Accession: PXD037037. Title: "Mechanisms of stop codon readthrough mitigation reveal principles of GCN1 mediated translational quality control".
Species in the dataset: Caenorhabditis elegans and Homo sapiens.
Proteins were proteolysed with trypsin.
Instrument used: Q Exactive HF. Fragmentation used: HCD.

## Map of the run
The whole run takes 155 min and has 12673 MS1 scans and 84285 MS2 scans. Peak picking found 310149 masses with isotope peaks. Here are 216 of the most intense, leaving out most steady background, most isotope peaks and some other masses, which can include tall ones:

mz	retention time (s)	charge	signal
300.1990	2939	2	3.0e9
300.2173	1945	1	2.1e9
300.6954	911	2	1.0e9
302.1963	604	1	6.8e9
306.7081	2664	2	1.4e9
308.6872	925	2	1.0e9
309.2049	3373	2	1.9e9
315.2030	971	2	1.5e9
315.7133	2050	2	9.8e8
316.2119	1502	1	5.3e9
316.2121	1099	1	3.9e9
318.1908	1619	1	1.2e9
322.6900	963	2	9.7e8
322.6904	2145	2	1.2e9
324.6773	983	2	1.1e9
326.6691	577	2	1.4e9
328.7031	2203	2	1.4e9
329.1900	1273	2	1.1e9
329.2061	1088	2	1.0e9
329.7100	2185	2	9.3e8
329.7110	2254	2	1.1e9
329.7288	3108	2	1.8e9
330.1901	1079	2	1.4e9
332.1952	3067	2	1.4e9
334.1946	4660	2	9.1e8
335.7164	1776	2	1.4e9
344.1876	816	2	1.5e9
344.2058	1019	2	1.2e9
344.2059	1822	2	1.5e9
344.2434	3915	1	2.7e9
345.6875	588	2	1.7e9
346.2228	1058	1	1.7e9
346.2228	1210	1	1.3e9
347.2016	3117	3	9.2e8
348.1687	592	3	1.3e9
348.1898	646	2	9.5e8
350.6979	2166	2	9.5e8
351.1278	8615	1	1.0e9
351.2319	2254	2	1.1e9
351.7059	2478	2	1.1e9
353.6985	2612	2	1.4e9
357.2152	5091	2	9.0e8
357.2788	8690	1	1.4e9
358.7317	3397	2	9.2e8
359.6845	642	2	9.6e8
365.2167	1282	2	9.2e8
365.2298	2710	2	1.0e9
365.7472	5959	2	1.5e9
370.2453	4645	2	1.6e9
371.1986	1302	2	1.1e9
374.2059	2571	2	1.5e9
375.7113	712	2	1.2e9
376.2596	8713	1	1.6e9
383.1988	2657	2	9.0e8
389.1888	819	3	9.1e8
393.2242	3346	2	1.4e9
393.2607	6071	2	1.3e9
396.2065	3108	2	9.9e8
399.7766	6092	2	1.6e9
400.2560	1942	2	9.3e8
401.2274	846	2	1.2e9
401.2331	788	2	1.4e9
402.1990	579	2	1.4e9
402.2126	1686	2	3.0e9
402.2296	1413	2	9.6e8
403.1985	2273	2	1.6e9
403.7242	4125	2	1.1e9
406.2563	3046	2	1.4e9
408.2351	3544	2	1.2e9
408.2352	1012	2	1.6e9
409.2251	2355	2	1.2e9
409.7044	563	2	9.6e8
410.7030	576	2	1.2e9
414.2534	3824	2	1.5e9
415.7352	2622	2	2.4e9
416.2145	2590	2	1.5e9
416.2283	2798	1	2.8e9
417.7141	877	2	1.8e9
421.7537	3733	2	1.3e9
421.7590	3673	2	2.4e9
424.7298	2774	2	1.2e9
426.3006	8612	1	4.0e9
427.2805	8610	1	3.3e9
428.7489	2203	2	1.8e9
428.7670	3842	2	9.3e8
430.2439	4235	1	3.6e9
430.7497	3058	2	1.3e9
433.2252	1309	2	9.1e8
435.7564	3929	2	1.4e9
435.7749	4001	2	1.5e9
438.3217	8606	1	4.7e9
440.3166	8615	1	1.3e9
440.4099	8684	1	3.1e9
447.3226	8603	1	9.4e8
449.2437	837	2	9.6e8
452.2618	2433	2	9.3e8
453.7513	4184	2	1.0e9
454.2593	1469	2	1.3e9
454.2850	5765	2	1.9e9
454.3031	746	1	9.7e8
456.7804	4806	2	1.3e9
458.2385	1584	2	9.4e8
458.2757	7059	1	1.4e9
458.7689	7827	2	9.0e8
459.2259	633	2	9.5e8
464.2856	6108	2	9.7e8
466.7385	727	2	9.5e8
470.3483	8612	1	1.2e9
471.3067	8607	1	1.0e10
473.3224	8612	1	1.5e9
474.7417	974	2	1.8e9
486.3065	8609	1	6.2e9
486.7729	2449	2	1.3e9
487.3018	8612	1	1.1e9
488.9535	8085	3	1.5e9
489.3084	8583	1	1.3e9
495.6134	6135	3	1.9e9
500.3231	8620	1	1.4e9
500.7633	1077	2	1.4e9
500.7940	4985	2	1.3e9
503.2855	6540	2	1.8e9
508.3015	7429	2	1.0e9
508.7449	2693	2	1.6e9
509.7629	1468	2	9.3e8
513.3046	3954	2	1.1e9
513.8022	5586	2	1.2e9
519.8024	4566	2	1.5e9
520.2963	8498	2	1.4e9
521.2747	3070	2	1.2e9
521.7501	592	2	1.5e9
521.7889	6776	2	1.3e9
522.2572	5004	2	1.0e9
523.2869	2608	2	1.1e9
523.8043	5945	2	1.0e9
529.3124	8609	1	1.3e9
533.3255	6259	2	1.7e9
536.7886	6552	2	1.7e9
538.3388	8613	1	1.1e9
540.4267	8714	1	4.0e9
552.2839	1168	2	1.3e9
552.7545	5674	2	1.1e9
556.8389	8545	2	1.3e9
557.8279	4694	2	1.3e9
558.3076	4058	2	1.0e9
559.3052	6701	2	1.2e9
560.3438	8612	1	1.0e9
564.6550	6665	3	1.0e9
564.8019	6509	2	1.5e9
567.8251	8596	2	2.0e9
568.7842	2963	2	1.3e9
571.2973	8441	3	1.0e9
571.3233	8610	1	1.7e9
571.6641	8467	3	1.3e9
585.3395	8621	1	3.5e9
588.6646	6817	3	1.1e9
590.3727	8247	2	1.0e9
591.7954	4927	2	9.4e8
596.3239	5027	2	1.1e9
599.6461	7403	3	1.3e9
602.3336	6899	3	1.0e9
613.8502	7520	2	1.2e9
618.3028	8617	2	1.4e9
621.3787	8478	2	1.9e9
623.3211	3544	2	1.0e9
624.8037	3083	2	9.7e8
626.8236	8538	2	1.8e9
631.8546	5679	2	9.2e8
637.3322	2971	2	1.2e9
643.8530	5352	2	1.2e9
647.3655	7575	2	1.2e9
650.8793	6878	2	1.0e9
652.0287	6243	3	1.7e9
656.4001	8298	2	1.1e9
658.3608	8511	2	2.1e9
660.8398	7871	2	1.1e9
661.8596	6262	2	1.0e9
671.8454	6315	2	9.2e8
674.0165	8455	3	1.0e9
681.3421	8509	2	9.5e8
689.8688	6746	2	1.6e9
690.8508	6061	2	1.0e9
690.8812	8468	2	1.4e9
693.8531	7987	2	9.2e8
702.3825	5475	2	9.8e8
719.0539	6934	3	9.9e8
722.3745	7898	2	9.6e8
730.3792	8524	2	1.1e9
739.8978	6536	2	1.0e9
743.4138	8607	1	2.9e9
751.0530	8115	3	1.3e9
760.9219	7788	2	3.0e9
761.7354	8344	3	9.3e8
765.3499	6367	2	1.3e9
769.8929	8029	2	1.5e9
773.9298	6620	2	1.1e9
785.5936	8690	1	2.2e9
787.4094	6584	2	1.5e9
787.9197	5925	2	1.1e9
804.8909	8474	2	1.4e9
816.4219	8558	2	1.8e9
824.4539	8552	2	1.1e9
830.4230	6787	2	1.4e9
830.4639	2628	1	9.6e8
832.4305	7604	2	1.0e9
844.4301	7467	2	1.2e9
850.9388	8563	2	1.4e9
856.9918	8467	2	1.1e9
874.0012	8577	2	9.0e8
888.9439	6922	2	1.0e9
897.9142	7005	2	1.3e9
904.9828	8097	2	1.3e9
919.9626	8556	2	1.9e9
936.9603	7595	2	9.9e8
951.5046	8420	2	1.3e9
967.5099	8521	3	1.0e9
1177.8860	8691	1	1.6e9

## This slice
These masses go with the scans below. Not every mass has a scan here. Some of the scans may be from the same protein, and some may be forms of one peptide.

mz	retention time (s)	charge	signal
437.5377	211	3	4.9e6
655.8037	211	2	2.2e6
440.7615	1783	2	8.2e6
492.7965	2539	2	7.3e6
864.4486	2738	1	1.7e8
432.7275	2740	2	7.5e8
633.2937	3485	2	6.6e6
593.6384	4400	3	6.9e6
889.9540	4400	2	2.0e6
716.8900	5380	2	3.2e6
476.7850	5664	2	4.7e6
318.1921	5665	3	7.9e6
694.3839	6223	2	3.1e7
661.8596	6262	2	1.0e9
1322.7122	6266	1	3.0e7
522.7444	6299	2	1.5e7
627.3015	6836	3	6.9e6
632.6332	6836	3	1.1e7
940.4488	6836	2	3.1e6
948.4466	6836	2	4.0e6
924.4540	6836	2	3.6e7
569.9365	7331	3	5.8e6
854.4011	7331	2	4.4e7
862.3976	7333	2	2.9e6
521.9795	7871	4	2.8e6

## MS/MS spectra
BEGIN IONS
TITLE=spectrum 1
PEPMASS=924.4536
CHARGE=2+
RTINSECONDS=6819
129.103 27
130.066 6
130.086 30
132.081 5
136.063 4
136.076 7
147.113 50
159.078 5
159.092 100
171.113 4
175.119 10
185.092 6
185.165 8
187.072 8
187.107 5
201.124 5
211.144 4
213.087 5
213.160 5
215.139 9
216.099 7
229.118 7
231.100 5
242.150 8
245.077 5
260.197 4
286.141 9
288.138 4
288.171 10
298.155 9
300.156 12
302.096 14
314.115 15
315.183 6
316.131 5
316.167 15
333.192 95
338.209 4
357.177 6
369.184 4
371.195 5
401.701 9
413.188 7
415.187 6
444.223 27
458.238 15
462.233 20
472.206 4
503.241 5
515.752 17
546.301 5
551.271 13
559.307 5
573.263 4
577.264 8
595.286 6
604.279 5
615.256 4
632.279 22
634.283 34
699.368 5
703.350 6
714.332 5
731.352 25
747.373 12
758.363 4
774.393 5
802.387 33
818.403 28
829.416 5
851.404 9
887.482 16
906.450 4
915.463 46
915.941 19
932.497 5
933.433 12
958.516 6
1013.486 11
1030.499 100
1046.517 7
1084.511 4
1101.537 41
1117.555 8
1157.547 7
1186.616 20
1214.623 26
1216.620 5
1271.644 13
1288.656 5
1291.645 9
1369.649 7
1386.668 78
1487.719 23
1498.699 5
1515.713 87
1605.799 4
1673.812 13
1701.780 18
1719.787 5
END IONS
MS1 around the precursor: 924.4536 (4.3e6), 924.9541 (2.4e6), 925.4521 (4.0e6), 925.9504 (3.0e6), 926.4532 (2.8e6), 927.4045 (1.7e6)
Candidate: RMSQEVAIDALGDEWK, probability 0.99
Matched peaks: 147.113 is y_1; 333.192 is y_2; 462.233 is y_3; 577.264 is y_4; 634.283 is y_5; 747.373 is y_6; 818.403 is y_7; 933.433 is y_8; 1046.517 is y_9; 1117.555 is y_10; 1216.620 is y_11; 503.241 is b_4; 632.279 is b_5; 731.352 is b_6; 802.387 is b_7; 915.463 is b_8; 458.238 is b_8++; 1030.499 is b_9; 515.752 is b_9++; 1101.537 is b_10; 551.271 is b_10++; 1214.623 is b_11; 1271.644 is b_12; 1386.668 is b_13; 1515.713 is b_14; 758.363 is b_14++; 1701.780 is b_15; 851.404 is b_15++; 129.103 is y_1-H2O; 130.086 is y_1-NH3; 315.183 is y_2-H2O; 316.167 is y_2-NH3; 444.223 is y_3-H2O; 615.256 is b_5-NH3; 714.332 is b_6-NH3; 1084.511 is b_10-NH3; 1369.649 is b_13-NH3; 1498.699 is b_14-NH3; 774.393 is a_7; 887.482 is a_8; 1487.719 is a_14; 915.941 is parent-NH3++; 159.078 is int DA-CO; 171.113 is int VA; 187.072 is int DA; 201.124 is int EV-CO; 216.099 is int SQ; 229.118 is int EV; 242.150 is int ALG; 245.077 is int DE; 286.141 is int LGD; 300.156 is int EVA; 302.096 is int GDE; 316.131 is int EW; 357.177 is int QEV; 371.195 is int AIDA; 159.092 is Imm-W

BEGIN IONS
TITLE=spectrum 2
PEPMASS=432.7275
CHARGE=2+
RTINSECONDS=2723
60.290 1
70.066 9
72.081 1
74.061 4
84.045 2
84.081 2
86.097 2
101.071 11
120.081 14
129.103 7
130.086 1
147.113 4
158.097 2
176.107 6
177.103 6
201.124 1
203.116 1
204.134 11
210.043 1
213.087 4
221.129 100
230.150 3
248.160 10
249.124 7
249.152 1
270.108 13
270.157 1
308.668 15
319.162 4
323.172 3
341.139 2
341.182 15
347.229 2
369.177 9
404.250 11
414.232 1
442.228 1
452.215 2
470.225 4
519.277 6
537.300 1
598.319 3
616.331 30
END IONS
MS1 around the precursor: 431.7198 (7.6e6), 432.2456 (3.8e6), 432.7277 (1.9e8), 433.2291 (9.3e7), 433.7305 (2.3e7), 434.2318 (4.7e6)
Candidate: TFPDGVTK, probability 0.99
Matched peaks: 147.113 is y_1; 248.160 is y_2; 347.229 is y_3; 404.250 is y_4; 519.277 is y_5; 616.331 is y_6; 308.668 is y_6++; 249.124 is b_2; 129.103 is y_1-H2O; 130.086 is y_1-NH3; 230.150 is y_2-H2O; 598.319 is y_6-H2O; 74.061 is a_1; 221.129 is a_2; 201.124 is int VT; 213.087 is int PD; 270.108 is int PDG; 369.177 is int PDGV; 470.225 is int PDGVT; 70.066 is Imm-P; 72.081 is Imm-V; 84.081 is Imm-K-NH3; 120.081 is Imm-F

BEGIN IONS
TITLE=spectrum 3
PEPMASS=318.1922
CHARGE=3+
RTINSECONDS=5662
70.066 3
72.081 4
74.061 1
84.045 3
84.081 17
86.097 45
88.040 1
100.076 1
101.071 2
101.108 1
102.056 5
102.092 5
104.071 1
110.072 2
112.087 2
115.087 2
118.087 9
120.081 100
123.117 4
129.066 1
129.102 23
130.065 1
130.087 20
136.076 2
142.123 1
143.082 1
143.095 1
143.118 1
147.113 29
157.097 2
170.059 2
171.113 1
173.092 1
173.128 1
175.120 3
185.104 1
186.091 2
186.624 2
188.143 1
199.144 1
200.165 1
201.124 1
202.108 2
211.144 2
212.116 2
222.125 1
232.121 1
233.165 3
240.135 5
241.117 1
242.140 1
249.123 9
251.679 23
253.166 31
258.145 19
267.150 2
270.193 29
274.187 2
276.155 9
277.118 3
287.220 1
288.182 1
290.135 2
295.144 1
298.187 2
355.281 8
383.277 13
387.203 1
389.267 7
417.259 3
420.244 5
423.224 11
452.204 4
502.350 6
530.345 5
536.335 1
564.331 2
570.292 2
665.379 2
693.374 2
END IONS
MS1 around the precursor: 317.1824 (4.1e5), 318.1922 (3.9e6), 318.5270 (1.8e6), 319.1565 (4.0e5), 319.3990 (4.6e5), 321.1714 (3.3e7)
Candidate: LRLFFEK, probability 0.99
Matched peaks: 147.113 is y_1; 74.061 is y_1++; 276.155 is y_2; 423.224 is y_3; 212.116 is y_3++; 570.292 is y_4; 420.244 is y_6++; 270.193 is b_2; 383.277 is b_3; 530.345 is b_4; 129.102 is y_1-H2O; 130.087 is y_1-NH3; 258.145 is y_2-H2O; 253.166 is b_2-NH3; 355.281 is a_3; 502.350 is a_4; 249.123 is int FE-CO; 267.150 is int FF-CO; 277.118 is int FE; 295.144 is int FF; 417.259 is int RLF; 564.331 is int RLFF; 84.045 is Imm-E-H2O; 84.081 is Imm-K-NH3; 86.097 is Imm-L/I; 101.108 is Imm-K; 102.056 is Imm-E; 112.087 is Imm-R-NH3; 120.081 is Imm-F

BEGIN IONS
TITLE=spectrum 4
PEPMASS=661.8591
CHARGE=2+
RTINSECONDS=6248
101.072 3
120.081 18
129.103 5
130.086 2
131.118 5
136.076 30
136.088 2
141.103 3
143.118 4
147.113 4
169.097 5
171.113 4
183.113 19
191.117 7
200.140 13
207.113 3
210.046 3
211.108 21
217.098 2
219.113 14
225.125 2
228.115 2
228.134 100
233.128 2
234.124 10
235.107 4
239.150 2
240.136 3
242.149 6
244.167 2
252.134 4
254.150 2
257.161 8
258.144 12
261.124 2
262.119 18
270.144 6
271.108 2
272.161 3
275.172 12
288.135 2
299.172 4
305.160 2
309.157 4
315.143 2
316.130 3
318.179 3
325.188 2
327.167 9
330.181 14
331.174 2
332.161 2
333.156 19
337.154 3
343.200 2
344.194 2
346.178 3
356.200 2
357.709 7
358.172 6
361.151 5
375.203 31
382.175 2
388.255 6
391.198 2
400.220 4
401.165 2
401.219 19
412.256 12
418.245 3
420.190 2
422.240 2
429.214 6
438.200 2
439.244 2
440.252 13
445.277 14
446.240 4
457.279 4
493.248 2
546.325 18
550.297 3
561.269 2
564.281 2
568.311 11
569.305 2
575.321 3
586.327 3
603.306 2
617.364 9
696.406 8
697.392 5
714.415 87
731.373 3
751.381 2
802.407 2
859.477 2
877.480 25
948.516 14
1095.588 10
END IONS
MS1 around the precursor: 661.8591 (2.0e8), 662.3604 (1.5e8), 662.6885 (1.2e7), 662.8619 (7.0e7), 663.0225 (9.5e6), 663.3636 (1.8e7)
Candidate: LNFAYPATGLQK, probability 0.99
Matched peaks: 147.113 is y_1; 275.172 is y_2; 388.255 is y_3; 445.277 is y_4; 546.325 is y_5; 617.364 is y_6; 714.415 is y_7; 357.709 is y_7++; 877.480 is y_8; 439.244 is y_8++; 948.516 is y_9; 1095.588 is y_10; 228.134 is b_2; 375.203 is b_3; 446.240 is b_4; 129.103 is y_1-H2O; 130.086 is y_1-NH3; 257.161 is y_2-H2O; 258.144 is y_2-NH3; 696.406 is y_7-H2O; 697.392 is y_7-NH3; 211.108 is b_2-NH3; 429.214 is b_4-NH3; 200.140 is a_2; 418.245 is a_4; 141.103 is int PA-CO; 143.118 is int GL-CO; 169.097 is int PA; 171.113 is int GL; 191.117 is int FA-CO; 207.113 is int AY-CO; 219.113 is int FA; 233.128 is int YP-CO; 234.124 is int NF-CO; 235.107 is int AY; 242.149 is int LQ; 252.134 is int PAT-H2O; 254.150 is int TGL-H2O; 261.124 is int YP; 262.119 is int NF; 270.144 is int PAT; 272.161 is int TGL; 299.172 is int GLQ; 327.167 is int PATG; 332.161 is int AYP; 333.156 is int NFA; 343.200 is int ATGL; 382.175 is int FAY; 400.220 is int TGLQ; 440.252 is int PATGL; 568.311 is int PATGLQ; 101.072 is Imm-Q; 120.081 is Imm-F; 136.076 is Imm-Y

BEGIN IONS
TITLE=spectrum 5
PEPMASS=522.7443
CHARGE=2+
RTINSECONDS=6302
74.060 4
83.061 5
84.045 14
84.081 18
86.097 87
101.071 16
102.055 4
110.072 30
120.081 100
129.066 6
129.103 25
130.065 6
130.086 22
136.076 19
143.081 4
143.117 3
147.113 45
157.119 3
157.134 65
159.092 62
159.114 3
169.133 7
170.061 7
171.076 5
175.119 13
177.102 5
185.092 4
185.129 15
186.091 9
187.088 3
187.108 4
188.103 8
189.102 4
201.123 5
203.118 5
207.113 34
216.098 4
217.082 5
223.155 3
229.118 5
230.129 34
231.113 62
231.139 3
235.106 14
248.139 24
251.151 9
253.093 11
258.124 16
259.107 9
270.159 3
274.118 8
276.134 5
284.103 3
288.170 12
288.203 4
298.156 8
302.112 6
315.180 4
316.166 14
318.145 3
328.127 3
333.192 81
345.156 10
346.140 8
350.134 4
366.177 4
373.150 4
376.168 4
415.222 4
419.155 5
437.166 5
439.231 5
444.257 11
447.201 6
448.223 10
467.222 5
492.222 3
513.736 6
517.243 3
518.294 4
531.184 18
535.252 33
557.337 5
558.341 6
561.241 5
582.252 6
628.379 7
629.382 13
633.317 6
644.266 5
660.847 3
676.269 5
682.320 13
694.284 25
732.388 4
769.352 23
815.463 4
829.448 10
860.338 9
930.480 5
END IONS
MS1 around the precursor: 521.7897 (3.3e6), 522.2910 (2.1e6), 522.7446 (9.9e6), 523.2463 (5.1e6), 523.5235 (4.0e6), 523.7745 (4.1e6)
Candidate: QFSFSDWK, probability 0.99
Matched peaks: 147.113 is y_1; 333.192 is y_2; 448.223 is y_3; 535.252 is y_4; 682.320 is y_5; 769.352 is y_6; 276.134 is b_2; 129.103 is y_1-H2O; 130.086 is y_1-NH3; 315.180 is y_2-H2O; 316.166 is y_2-NH3; 517.243 is y_4-H2O; 258.124 is b_2-H2O; 259.107 is b_2-NH3; 345.156 is b_3-H2O; 346.140 is b_3-NH3; 492.222 is b_4-H2O; 694.284 is b_6-H2O; 101.071 is a_1; 248.139 is a_2; 513.736 is parent-H2O++; 207.113 is int FS-CO; 235.106 is int FS; 274.118 is int DW-CO; 302.112 is int DW; 350.134 is int FSD; 437.166 is int SFSD; 84.045 is Imm-Q-NH3; 84.081 is Imm-K-NH3; 120.081 is Imm-F; 159.092 is Imm-W

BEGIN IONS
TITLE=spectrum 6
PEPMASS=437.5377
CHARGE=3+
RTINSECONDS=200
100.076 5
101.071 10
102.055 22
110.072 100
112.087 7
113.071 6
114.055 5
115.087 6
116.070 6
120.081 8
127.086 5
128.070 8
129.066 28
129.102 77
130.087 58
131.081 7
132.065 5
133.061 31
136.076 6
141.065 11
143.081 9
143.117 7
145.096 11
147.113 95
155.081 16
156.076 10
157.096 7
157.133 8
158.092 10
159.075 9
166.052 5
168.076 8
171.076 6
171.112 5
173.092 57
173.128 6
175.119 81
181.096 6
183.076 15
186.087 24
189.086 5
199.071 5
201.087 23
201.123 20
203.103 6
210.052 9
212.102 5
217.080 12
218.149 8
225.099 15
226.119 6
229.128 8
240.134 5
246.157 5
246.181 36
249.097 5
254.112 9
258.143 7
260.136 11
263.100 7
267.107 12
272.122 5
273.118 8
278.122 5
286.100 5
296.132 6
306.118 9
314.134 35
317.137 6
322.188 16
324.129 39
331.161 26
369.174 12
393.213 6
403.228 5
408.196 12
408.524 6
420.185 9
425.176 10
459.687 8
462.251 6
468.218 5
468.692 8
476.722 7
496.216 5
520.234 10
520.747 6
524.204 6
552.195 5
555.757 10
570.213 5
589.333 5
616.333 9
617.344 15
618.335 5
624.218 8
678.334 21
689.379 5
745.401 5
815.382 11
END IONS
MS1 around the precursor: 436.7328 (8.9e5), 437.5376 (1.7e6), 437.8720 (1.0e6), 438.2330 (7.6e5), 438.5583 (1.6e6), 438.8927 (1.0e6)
Candidate: (+26)-SSASHHSESEVK, probability 0.85 or another sequence or form, probability 0.15
Matched peaks: 147.113 is y_1; 246.181 is y_2; 462.251 is y_4; 678.334 is y_6; 815.382 is y_7; 408.196 is y_7++; 476.722 is y_8++; 520.234 is y_9++; 555.757 is y_10++; 114.055 is b_1; 201.087 is b_2; 272.122 is b_3; 496.216 is b_5; 317.137 is b_6++; 425.176 is b_8++; 468.692 is b_9++; 129.102 is y_1-H2O; 130.087 is y_1-NH3; 331.161 is y_6-NH3++; 468.218 is y_8-NH3++; 183.076 is b_2-H2O; 254.112 is b_3-H2O; 459.687 is b_9-H2O++; 524.204 is b_10-H2O++; 173.092 is a_2; 278.122 is int ASH-H2O; 296.132 is int ASH; 102.055 is Imm-E; 110.072 is Imm-H

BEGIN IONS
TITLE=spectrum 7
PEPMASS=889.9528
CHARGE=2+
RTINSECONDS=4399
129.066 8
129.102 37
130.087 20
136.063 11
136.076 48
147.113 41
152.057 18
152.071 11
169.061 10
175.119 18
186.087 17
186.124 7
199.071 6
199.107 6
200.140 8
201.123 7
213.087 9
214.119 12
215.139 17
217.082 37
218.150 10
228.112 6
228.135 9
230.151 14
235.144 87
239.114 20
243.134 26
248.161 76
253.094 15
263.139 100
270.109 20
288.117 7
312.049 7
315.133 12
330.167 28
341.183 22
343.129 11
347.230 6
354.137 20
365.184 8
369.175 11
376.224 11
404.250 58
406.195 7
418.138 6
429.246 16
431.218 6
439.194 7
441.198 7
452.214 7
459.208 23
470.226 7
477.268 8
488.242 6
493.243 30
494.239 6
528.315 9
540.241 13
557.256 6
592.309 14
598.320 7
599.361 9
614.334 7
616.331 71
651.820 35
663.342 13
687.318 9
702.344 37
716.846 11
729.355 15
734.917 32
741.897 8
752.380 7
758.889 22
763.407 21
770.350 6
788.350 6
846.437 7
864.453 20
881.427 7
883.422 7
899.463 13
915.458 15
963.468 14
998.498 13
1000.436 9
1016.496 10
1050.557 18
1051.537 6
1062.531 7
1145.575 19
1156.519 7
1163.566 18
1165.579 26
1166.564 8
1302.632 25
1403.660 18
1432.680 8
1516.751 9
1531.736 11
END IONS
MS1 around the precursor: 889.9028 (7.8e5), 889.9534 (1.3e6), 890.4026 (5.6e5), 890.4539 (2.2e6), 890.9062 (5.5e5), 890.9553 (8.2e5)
Relative to scan 2, the neutral mass is about 914.45 Da heavier. Recurring here: that scan's y_1, y_2, y_3, y_4 and y_6. Moved by the same mass: that scan's b_2 to 1163.566 (b_9 here).
Candidate: YVITHDK(cm)TFPDGVTK, probability 0.75 or another sequence or form, probability 0.25
Matched peaks: 147.113 is y_1; 248.161 is y_2; 347.230 is y_3; 404.250 is y_4; 616.331 is y_6; 763.407 is y_7; 864.453 is y_8; 1050.557 is y_9; 1165.579 is y_10; 1302.632 is y_11; 651.820 is y_11++; 1403.660 is y_12; 702.344 is y_12++; 1516.751 is y_13; 758.889 is y_13++; 263.139 is b_2; 376.224 is b_3; 477.268 is b_4; 614.334 is b_5; 729.355 is b_6; 915.458 is b_7; 1016.496 is b_8; 1163.566 is b_9; 1432.680 is b_12; 716.846 is b_12++; 1531.736 is b_13; 129.102 is y_1-H2O; 130.087 is y_1-NH3; 230.151 is y_2-H2O; 598.320 is y_6-H2O; 846.437 is y_8-H2O; 998.498 is b_8-H2O; 1145.575 is b_9-H2O; 235.144 is a_2; 881.427 is parent-NH3++; 201.123 is int VT; 213.087 is int PD; 215.139 is int IT; 239.114 is int TH; 253.094 is int HD; 270.109 is int PDG; 369.175 is int PDGV; 439.194 is int HDK(cm); 470.226 is int PDGVT; 540.241 is int THDK(cm); 136.076 is Imm-Y

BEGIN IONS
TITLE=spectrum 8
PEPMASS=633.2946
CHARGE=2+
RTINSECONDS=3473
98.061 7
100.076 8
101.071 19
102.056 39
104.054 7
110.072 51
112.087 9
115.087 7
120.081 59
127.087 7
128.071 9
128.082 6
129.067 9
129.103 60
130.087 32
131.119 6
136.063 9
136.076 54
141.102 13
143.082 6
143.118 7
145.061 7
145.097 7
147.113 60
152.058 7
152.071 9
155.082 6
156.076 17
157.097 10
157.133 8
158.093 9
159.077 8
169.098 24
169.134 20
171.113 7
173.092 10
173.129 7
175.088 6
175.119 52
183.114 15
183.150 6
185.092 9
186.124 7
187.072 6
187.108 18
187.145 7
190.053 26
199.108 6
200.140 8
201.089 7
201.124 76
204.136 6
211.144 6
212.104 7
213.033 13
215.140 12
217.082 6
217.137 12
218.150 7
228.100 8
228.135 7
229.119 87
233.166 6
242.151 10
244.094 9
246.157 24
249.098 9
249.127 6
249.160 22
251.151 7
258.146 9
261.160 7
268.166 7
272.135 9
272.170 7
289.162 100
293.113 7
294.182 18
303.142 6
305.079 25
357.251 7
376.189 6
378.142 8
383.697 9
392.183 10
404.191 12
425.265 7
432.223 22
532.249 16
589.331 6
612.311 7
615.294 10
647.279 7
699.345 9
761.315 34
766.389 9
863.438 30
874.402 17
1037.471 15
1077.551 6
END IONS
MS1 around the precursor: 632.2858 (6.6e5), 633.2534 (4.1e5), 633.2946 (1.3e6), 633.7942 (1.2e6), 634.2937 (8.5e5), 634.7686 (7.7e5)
Candidate: not identified

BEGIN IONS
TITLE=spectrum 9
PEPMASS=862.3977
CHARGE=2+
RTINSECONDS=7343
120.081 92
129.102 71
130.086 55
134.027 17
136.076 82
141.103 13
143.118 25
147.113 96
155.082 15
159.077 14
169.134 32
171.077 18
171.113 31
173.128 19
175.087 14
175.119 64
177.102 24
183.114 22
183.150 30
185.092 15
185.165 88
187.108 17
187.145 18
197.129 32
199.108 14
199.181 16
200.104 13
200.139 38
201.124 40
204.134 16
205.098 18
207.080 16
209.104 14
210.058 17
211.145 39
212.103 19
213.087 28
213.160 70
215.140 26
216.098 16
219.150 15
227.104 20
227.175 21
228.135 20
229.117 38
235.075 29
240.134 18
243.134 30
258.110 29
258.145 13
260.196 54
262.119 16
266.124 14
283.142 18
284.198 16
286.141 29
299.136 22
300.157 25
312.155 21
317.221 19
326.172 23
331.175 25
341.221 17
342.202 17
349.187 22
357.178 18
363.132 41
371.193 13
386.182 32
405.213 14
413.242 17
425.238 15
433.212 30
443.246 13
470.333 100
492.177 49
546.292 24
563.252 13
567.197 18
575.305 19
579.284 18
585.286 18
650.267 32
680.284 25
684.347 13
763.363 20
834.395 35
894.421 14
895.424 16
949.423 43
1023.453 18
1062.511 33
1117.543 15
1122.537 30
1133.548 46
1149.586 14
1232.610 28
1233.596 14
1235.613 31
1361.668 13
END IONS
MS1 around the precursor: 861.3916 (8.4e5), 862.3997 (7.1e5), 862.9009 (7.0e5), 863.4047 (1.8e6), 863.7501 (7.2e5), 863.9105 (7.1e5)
Candidate: M(ox)SQEVAIDALGDEW(ox)K, probability 0.90
Matched peaks: 147.113 is y_1; 349.187 is y_2; 763.363 is y_6; 834.395 is y_7; 949.423 is y_8; 1062.511 is y_9; 1133.548 is y_10; 1232.610 is y_11; 1361.668 is y_12; 235.075 is b_2; 363.132 is b_3; 492.177 is b_4; 129.102 is y_1-H2O; 130.086 is y_1-NH3; 331.175 is y_2-H2O; 171.077 is b_2-CH4SO; 299.136 is b_3-CH4SO; 207.080 is a_2; 284.198 is int VAI; 286.141 is int LGD; 300.157 is int EVA; 357.178 is int QEV; 371.193 is int AIDA; 413.242 is int EVAI

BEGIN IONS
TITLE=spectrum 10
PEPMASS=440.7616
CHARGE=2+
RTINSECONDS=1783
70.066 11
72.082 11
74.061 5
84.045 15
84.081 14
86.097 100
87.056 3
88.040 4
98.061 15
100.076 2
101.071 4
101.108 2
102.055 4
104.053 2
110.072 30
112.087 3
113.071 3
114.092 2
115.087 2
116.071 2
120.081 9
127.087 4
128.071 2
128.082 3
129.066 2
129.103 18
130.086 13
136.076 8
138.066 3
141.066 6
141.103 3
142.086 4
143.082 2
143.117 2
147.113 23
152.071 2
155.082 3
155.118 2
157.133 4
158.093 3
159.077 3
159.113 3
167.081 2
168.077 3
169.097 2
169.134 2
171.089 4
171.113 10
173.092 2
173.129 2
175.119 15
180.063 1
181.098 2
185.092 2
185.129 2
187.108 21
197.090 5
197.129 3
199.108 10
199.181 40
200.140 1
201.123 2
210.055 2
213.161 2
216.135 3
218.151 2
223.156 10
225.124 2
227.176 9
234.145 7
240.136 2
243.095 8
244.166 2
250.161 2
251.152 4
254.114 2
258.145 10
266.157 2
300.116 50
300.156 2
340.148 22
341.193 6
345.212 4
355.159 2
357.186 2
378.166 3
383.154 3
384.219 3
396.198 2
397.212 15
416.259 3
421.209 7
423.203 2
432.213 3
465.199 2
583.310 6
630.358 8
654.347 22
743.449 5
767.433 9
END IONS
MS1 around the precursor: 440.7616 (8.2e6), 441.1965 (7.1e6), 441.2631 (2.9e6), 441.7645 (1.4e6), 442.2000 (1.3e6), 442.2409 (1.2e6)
Candidate: LLAK(cm)YSK, probability 0.75 or another sequence or form, probability 0.25
Matched peaks: 147.113 is y_1; 234.145 is y_2; 397.212 is y_3; 583.310 is y_4; 654.347 is y_5; 767.433 is y_6; 384.219 is y_6++; 227.176 is b_2; 129.103 is y_1-H2O; 130.086 is y_1-NH3; 216.135 is y_2-H2O; 199.181 is a_2; 421.209 is int AK(cm)Y; 84.081 is Imm-K-NH3; 86.097 is Imm-L/I; 101.108 is Imm-K; 136.076 is Imm-Y

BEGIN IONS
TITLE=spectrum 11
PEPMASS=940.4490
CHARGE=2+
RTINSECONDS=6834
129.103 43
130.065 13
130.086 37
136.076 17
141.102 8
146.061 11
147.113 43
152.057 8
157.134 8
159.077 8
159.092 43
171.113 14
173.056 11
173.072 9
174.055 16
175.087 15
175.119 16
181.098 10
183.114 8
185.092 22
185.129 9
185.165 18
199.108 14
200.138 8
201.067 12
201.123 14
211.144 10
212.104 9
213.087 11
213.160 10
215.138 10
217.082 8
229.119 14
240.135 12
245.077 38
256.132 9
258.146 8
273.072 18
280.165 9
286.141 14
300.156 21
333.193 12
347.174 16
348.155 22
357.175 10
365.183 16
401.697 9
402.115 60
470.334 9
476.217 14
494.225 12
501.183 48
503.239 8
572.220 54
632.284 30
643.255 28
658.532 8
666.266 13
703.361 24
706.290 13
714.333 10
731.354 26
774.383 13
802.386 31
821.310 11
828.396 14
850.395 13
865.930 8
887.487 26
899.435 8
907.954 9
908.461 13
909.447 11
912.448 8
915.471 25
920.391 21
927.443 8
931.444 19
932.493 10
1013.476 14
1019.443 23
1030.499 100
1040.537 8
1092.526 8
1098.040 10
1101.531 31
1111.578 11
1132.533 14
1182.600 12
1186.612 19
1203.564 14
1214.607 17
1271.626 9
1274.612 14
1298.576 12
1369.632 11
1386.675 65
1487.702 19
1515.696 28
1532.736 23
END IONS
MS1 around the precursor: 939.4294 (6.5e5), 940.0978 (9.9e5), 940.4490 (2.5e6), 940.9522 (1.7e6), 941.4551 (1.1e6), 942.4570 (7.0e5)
Against scan 1, the neutral mass is about 31.99 Da heavier. The peaks in common include that scan's b_8, b_9, b_10, b_11, b_12, b_13, b_14 and y_1. Moved by the same mass: that scan's y_2 to 365.183, y_3 to 494.225, y_5 to 666.266, y_7 to 850.395.
Candidate: RMSQEVAIDALGDEW(diox)K, probability 0.90
Matched peaks: 147.113 is y_1; 365.183 is y_2; 494.225 is y_3; 666.266 is y_5; 850.395 is y_7; 503.239 is b_4; 632.284 is b_5; 731.354 is b_6; 802.386 is b_7; 915.471 is b_8; 1030.499 is b_9; 1101.531 is b_10; 1214.607 is b_11; 1271.626 is b_12; 1386.675 is b_13; 1515.696 is b_14; 129.103 is y_1-H2O; 130.086 is y_1-NH3; 348.155 is y_2-NH3; 476.217 is y_3-H2O; 1132.533 is y_10-NH3; 1487.702 is y_13-H2O; 357.175 is b_3-H2O; 714.333 is b_6-NH3; 1013.476 is b_9-NH3; 1369.632 is b_13-NH3; 931.444 is parent-H2O++; 286.141 is int LGD; 300.156 is int EVA; 159.092 is Imm-W

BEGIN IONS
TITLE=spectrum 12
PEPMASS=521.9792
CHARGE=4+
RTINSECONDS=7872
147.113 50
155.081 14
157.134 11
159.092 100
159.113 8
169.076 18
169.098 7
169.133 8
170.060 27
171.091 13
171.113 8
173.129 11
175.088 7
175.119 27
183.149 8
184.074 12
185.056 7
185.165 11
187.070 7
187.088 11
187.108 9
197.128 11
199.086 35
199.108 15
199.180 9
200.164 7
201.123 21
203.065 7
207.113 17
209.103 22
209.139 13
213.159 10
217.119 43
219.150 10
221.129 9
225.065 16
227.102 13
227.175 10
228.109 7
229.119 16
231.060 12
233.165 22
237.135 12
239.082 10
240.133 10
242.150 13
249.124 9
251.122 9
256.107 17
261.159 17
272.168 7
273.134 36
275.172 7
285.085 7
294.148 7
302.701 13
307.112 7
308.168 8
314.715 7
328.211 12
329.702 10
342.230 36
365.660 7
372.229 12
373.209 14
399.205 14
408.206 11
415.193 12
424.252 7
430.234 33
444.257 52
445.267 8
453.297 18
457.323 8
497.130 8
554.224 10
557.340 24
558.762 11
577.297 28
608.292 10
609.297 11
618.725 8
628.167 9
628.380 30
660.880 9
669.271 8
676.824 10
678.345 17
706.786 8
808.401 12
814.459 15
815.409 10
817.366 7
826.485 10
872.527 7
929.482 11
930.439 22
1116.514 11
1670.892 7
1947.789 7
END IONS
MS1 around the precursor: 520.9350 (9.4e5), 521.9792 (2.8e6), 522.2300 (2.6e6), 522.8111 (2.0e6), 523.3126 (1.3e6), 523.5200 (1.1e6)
Candidate: NWDDMAHVWDHTFGPEK, probability 0.99
Matched peaks: 147.113 is y_1; 373.209 is y_3; 187.108 is y_3++; 430.234 is y_4; 577.297 is y_5; 678.345 is y_6; 815.409 is y_7; 408.206 is y_7++; 930.439 is y_8; 1116.514 is y_9; 558.762 is y_9++; 608.292 is y_10++; 676.824 is y_11++; 399.205 is y_7-H2O++; 273.134 is a_2; 159.092 is Imm-W

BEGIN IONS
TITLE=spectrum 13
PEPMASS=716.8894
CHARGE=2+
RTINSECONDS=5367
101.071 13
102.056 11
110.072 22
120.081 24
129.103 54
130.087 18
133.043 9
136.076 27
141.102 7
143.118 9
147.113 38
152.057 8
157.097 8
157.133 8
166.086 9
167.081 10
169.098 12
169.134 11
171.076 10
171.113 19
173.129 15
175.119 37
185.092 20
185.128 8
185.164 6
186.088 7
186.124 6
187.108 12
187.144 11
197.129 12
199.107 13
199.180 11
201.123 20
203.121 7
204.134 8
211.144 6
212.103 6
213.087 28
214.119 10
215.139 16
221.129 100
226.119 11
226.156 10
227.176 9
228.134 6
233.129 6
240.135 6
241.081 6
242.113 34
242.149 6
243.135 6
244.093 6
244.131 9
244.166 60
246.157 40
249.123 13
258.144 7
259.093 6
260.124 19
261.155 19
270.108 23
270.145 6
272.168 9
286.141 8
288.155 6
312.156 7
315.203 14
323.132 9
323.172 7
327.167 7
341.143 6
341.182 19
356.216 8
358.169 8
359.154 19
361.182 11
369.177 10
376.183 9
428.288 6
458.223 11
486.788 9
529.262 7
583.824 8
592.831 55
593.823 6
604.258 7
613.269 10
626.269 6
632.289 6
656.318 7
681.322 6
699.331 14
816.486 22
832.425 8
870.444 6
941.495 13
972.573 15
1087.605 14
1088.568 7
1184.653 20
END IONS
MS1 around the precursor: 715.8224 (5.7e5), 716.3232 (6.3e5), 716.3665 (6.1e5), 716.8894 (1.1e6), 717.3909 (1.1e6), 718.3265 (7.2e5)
Relative to scan 2, this peptide measures about 568.32 Da heavier. Recurring here: scan 2's b_2 and y_1. Shifted by that mass, divided by the ion's charge: scan 2's y_2 to 816.486 (y_7 here), y_4 to 972.573 (y_9 here), y_5 to 1087.605 (y_10 here), y_6 to 1184.653 (y_11 here), y_6++ to 592.831 (y_11++ here).
Candidate: TFPDGVTK(cm)TIAPK, probability 0.70 or another sequence or form, probability 0.30
Matched peaks: 147.113 is y_1; 244.166 is y_2; 315.203 is y_3; 428.288 is y_4; 816.486 is y_7; 972.573 is y_9; 486.788 is y_9++; 1087.605 is y_10; 1184.653 is y_11; 592.831 is y_11++; 249.123 is b_2; 129.103 is y_1-H2O; 130.087 is y_1-NH3; 226.156 is y_2-H2O; 583.824 is y_11-H2O++; 221.129 is a_2; 240.135 is int GVT-H2O; 258.144 is int GVT; 270.108 is int PDG; 369.177 is int PDGV; 120.081 is Imm-F

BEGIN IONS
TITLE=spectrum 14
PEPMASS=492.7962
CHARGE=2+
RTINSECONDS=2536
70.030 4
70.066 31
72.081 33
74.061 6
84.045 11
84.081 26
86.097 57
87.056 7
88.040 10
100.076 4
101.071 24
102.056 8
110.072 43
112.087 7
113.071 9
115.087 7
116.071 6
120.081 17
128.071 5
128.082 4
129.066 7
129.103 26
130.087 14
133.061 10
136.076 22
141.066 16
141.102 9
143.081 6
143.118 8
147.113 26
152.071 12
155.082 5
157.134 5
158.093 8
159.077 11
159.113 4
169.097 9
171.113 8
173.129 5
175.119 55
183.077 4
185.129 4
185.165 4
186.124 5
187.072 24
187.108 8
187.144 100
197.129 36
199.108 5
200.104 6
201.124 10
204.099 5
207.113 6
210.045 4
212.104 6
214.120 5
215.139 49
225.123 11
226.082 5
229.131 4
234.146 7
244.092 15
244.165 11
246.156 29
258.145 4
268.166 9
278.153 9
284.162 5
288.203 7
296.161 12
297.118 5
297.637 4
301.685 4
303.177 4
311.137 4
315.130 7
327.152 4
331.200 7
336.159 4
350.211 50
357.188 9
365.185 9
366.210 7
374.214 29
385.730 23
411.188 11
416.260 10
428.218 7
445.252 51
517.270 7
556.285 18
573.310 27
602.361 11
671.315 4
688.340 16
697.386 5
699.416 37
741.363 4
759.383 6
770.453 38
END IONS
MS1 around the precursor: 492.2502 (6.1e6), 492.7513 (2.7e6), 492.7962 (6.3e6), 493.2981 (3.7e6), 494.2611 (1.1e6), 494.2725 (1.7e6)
Candidate: TIAPK(cm)IQR, probability 0.75 or another sequence or form, probability 0.25
Matched peaks: 175.119 is y_1; 303.177 is y_2; 416.260 is y_3; 602.361 is y_4; 301.685 is y_4++; 699.416 is y_5; 350.211 is y_5++; 770.453 is y_6; 385.730 is y_6++; 215.139 is b_2; 158.093 is y_1-NH3; 197.129 is b_2-H2O; 268.166 is b_3-H2O; 74.061 is a_1; 187.144 is a_2; 70.066 is Imm-P; 84.045 is Imm-Q-NH3; 86.097 is Imm-L/I; 101.071 is Imm-Q; 112.087 is Imm-R-NH3

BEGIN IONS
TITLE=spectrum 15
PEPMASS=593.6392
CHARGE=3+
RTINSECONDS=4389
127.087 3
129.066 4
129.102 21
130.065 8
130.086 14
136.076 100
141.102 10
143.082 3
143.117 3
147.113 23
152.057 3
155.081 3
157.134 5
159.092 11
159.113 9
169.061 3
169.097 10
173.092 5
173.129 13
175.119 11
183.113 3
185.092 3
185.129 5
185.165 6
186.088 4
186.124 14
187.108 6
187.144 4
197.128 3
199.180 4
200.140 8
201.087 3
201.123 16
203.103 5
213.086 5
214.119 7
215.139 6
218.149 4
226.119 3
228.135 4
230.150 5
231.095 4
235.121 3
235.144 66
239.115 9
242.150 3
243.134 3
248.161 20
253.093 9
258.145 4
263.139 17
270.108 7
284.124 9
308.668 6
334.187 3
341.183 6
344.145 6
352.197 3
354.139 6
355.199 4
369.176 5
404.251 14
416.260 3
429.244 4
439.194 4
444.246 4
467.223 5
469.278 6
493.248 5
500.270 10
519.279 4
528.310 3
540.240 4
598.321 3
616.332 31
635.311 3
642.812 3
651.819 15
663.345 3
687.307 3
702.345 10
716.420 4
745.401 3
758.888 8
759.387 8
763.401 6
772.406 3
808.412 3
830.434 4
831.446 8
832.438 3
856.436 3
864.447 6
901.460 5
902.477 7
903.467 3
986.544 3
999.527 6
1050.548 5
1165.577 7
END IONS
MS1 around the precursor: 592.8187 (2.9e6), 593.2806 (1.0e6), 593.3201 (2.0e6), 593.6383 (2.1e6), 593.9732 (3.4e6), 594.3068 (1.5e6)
Relative to scan 2, the neutral mass is about 914.46 Da heavier. Recurring here: that scan's y_1, y_2, y_4, y_5, y_6 and y_6++.
Candidate: YVITHDK(cm)TFPDGVTK, probability 0.75 or another sequence or form, probability 0.25
Matched peaks: 147.113 is y_1; 248.161 is y_2; 404.251 is y_4; 519.279 is y_5; 616.332 is y_6; 308.668 is y_6++; 763.401 is y_7; 864.447 is y_8; 1050.548 is y_9; 1165.577 is y_10; 651.819 is y_11++; 702.345 is y_12++; 758.888 is y_13++; 263.139 is b_2; 129.102 is y_1-H2O; 130.086 is y_1-NH3; 230.150 is y_2-H2O; 598.321 is y_6-H2O; 642.812 is y_11-H2O++; 235.144 is a_2; 173.129 is int VT-CO; 183.113 is int VT-H2O; 185.092 is int PD-CO; 187.144 is int IT-CO; 197.128 is int IT-H2O; 201.123 is int VT; 213.086 is int PD; 215.139 is int IT; 239.115 is int TH; 253.093 is int HD; 258.145 is int GVT; 270.108 is int PDG; 334.187 is int ITH-H2O; 352.197 is int ITH; 354.139 is int THD; 369.176 is int PDGV; 439.194 is int HDK(cm); 467.223 is int ITHD; 540.240 is int THDK(cm); 136.076 is Imm-Y; 759.387 is y_13++ 13C

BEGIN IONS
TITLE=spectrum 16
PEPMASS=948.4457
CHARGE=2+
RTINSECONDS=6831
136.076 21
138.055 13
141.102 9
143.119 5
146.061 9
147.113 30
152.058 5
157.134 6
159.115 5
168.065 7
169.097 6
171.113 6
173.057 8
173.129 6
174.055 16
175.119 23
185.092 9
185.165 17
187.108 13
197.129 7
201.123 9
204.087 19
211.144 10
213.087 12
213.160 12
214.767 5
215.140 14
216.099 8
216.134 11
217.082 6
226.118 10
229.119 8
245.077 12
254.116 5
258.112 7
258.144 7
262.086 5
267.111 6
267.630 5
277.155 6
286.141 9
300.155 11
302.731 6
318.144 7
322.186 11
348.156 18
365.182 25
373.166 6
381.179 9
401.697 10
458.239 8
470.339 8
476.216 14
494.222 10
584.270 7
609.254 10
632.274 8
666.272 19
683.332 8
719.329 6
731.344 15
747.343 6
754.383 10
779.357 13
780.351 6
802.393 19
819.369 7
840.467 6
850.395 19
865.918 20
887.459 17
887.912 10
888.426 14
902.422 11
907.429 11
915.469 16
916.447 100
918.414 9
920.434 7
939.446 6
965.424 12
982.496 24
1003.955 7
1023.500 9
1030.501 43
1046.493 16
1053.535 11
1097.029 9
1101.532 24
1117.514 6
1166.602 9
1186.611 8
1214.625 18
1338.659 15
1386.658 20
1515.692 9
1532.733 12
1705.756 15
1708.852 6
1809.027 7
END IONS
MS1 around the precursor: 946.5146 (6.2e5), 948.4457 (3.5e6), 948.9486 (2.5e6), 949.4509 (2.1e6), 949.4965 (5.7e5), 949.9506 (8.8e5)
Compared with scan 11, the neutral mass is about 15.99 Da heavier. The peaks in common include scan 11's y_1, y_2, y_3, y_5 and y_7. Moved by the same mass: scan 11's b_6 to 747.343, b_9 to 1046.493.
Candidate: RM(ox)SQEVAIDALGDEW(diox)K, probability 0.90
Matched peaks: 147.113 is y_1; 365.182 is y_2; 494.222 is y_3; 609.254 is y_4; 666.272 is y_5; 779.357 is y_6; 850.395 is y_7; 965.424 is y_8; 747.343 is b_6; 1046.493 is b_9; 348.156 is y_2-NH3; 476.216 is y_3-H2O; 373.166 is b_3-H2O; 754.383 is b_7-CH4SO; 982.496 is b_9-CH4SO; 1053.535 is b_10-CH4SO; 1338.659 is b_13-CH4SO; 916.447 is parent-CH4SO++; 939.446 is parent-H2O++

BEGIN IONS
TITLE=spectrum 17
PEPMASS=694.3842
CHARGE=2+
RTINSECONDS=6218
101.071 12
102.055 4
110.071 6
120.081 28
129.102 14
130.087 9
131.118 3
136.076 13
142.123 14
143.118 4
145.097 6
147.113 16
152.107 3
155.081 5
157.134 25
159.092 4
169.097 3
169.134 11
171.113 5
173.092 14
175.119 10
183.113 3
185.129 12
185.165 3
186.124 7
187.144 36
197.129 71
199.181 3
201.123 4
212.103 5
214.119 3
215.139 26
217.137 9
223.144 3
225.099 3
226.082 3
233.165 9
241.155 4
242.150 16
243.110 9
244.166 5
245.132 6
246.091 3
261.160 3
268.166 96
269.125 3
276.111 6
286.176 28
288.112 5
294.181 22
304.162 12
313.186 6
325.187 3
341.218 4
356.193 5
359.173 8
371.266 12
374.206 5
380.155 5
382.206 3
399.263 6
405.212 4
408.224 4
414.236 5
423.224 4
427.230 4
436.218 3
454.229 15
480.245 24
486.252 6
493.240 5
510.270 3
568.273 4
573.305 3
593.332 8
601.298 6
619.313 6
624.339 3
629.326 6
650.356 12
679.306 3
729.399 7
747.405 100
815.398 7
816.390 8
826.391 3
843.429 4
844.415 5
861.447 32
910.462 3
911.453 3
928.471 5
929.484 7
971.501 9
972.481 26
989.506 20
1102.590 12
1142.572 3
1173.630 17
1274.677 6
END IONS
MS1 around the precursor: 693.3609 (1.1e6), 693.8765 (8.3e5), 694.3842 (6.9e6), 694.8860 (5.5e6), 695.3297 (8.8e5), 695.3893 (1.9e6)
Candidate: ITAIQNPGLGEFK, probability 0.99
Matched peaks: 147.113 is y_1; 294.181 is y_2; 423.224 is y_3; 480.245 is y_4; 593.332 is y_5; 650.356 is y_6; 747.405 is y_7; 374.206 is y_7++; 861.447 is y_8; 989.506 is y_9; 1102.590 is y_10; 1173.630 is y_11; 1274.677 is y_12; 215.139 is b_2; 286.176 is b_3; 399.263 is b_4; 129.102 is y_1-H2O; 130.087 is y_1-NH3; 405.212 is y_3-H2O; 729.399 is y_7-H2O; 844.415 is y_8-NH3; 971.501 is y_9-H2O; 972.481 is y_9-NH3; 486.252 is y_9-H2O++; 629.326 is y_12-NH3++; 197.129 is b_2-H2O; 268.166 is b_3-H2O; 624.339 is b_6-NH3; 187.144 is a_2; 371.266 is a_4; 143.118 is int GL-CO; 145.097 is int TA-CO; 155.081 is int PG; 157.134 is int AI-CO; 171.113 is int GL; 173.092 is int TA; 185.129 is int AI; 212.103 is int NP; 242.150 is int IQ; 243.110 is int QN; 269.125 is int NPG; 313.186 is int AIQ; 325.187 is int PGLG; 356.193 is int IQN; 382.206 is int NPGL; 414.236 is int TAIQ; 427.230 is int AIQN; 454.229 is int PGLGE; 601.298 is int PGLGEF; 101.071 is Imm-Q; 102.055 is Imm-E; 120.081 is Imm-F

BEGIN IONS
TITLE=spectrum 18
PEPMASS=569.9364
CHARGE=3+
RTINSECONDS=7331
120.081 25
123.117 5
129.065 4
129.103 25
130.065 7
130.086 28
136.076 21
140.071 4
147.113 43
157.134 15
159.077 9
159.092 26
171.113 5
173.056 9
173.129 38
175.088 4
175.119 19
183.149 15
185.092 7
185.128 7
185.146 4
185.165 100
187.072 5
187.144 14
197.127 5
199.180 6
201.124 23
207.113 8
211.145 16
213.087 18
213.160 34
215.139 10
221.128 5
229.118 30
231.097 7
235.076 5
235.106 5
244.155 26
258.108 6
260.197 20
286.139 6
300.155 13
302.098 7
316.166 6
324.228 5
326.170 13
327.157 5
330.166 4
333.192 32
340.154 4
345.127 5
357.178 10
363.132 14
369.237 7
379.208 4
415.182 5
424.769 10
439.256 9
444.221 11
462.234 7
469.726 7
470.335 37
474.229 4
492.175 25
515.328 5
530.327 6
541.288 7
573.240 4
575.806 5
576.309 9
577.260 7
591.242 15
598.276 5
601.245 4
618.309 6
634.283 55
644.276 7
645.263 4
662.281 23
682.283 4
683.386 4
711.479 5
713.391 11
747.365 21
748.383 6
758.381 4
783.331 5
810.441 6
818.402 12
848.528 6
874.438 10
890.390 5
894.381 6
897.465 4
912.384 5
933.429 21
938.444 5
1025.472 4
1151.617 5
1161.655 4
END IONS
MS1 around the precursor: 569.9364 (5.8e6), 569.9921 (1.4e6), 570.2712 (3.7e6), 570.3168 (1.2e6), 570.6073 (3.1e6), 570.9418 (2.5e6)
Against scan 9, the neutral mass is about 15.99 Da lighter. The peaks in common include that scan's b_2, b_3, b_4 and y_1. Moved by the same mass: scan 9's y_2 to 333.192, y_6 to 747.365, y_7 to 818.402, y_8 to 933.429.
Candidate: M(ox)SQEVAIDALGDEWK, probability 0.99
Matched peaks: 147.113 is y_1; 333.192 is y_2; 462.234 is y_3; 577.260 is y_4; 634.283 is y_5; 747.365 is y_6; 818.402 is y_7; 933.429 is y_8; 235.076 is b_2; 363.132 is b_3; 492.175 is b_4; 591.242 is b_5; 662.281 is b_6; 890.390 is b_8; 129.103 is y_1-H2O; 130.086 is y_1-NH3; 316.166 is y_2-NH3; 444.221 is y_3-H2O; 644.276 is b_6-H2O; 286.139 is int LGD; 300.155 is int EVA; 302.098 is int GDE; 357.178 is int QEV; 415.182 is int LGDE; 159.092 is Imm-W

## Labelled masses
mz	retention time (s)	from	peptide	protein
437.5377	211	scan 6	(+26)-SSASHHSESEVK	rps-6
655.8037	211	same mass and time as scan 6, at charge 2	(+26)-SSASHHSESEVK	rps-6
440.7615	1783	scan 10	LLAK(cm)YSK (uncertain)	rps-6, if the peptide is right
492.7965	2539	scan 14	TIAPK(cm)IQR (uncertain)	rps-6, if the peptide is right
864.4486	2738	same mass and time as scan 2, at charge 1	TFPDGVTK	rps-6
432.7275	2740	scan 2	TFPDGVTK	rps-6
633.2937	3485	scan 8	not assigned	-
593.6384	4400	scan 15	YVITHDK(cm)TFPDGVTK (uncertain)	rps-6, if the peptide is right
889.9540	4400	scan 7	YVITHDK(cm)TFPDGVTK (uncertain)	rps-6, if the peptide is right
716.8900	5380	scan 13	TFPDGVTK(cm)TIAPK (uncertain)	rps-6, if the peptide is right
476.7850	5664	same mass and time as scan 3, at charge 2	LRLFFEK	rps-6
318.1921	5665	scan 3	LRLFFEK	rps-6
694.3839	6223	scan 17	ITAIQNPGLGEFK	isy-1
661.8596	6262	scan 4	LNFAYPATGLQK	rps-6
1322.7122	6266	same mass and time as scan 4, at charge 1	LNFAYPATGLQK	rps-6
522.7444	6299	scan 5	QFSFSDWK	acp-6
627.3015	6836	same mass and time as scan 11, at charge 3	RMSQEVAIDALGDEW(diox)K	rps-6
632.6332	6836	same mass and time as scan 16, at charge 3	RM(ox)SQEVAIDALGDEW(diox)K	rps-6
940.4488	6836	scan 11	RMSQEVAIDALGDEW(diox)K	rps-6
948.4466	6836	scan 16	RM(ox)SQEVAIDALGDEW(diox)K	rps-6
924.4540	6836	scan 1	RMSQEVAIDALGDEWK	rps-6
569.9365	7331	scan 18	M(ox)SQEVAIDALGDEWK	rps-6
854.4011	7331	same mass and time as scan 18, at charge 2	M(ox)SQEVAIDALGDEWK	rps-6
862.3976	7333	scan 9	M(ox)SQEVAIDALGDEW(ox)K	rps-6
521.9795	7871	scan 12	NWDDMAHVWDHTFGPEK	arx-2

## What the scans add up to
- Scans 1, 2, 3, 4, 6, 9, 11, 16 and 18: 6 peptides of Small ribosomal subunit protein eS6 (rps-6, Q9NEN6). These scans cover residues 3-14, 24-46, 163-170 and 230-241 of its 246 residues. Scans 7, 10, 13, 14 and 15 may belong here too.